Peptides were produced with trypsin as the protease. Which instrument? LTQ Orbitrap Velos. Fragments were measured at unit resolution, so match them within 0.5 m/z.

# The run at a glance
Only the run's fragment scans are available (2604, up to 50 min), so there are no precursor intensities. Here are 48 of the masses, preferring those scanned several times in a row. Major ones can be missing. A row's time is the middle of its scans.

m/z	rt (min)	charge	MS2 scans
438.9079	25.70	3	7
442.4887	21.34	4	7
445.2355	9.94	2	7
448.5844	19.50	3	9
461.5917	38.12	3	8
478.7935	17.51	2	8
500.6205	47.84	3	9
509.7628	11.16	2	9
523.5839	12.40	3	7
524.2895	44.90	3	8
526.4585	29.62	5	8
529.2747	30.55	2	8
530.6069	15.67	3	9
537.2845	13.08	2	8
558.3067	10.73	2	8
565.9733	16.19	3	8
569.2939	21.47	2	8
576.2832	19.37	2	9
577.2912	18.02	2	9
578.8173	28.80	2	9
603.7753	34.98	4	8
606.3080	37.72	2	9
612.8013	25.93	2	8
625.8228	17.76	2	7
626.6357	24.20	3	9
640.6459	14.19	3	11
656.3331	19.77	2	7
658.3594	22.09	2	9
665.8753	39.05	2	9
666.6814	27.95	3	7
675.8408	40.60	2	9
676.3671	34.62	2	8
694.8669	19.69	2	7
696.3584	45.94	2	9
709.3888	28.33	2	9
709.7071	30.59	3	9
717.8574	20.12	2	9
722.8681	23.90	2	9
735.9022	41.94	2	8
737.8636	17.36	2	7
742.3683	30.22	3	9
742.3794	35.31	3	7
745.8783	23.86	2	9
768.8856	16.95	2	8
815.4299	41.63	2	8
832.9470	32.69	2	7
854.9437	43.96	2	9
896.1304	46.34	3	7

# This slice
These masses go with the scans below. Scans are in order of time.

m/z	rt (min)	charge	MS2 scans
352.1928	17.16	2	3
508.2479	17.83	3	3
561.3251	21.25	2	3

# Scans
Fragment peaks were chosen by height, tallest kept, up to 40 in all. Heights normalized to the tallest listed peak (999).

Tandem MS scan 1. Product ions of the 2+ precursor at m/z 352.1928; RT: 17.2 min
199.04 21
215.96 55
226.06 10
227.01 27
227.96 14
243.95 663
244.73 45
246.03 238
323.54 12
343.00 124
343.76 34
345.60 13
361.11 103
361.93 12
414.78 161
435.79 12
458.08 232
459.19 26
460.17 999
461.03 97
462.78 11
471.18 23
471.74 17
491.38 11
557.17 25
Peak identities: none
Top hit: unknown

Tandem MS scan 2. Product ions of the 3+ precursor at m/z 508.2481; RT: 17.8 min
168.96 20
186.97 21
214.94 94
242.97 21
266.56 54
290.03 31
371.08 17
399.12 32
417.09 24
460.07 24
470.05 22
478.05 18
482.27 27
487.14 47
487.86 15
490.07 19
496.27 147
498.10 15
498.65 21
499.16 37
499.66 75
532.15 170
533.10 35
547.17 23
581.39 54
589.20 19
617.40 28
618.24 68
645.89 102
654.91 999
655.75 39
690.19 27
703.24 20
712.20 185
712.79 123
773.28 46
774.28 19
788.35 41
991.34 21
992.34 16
Peak identities: 214.94 [a2], 242.97 [b2], 496.27 [b9++ or y8++], 532.15 [y4 or b5], 690.19 [y6], 788.35 [y7-NH3]
Top hit: NKSDSWDSAQRTK, very likely

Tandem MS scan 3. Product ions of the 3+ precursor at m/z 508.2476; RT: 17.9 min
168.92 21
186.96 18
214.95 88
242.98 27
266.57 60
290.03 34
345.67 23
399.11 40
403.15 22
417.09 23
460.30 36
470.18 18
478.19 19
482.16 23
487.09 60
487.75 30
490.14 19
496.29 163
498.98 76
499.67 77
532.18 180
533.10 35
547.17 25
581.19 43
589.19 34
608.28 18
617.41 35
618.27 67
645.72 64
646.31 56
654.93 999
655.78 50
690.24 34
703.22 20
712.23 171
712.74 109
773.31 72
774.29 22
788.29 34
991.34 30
Peak identities: 214.95 [a2], 242.98 [b2], 345.67 [y6++], 403.15 [y7++], 496.29 [b9++ or y8++], 532.18 [y4 or b5], 690.24 [y6], 788.29 [y7-NH3]
Top hit: NKSDSWDSAQRTK, near certain

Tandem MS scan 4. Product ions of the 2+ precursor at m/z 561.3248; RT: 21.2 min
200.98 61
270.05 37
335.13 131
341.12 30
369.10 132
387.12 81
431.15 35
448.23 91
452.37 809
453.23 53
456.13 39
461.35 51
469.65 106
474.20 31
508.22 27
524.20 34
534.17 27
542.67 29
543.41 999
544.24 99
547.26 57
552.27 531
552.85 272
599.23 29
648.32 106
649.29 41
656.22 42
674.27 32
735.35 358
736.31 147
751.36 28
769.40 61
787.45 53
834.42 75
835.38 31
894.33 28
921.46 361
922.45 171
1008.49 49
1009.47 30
Peak identities: 200.98 [b2], 270.05 [b3-H2O], 335.13 [y3], 369.10 [b4-H2O], 387.12 [b4], 431.15 [y4-NH3], 448.23 [y4], 452.37 [y9-H2O++], 456.13 [b5-H2O], 461.35 [y9++], 474.20 [b5], 552.27 [prec-H2O++], 648.32 [y6], 649.29 [y6 isotope], 656.22 [b7-H2O], 674.27 [b7], 735.35 [y7], 736.31 [y7 isotope], 769.40 [b8-H2O], 787.45 [b8], 834.42 [y8], 835.38 [y8 isotope], 921.46 [y9], 922.45 [y9 isotope], 1008.49 [y10], 1009.47 [y10 isotope]
Top hit: LSSVSTVLTSK, near certain

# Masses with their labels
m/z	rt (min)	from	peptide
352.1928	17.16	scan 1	unlabelled
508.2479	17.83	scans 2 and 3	NKSDSWDSAQRTK
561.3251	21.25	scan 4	LSSVSTVLTSK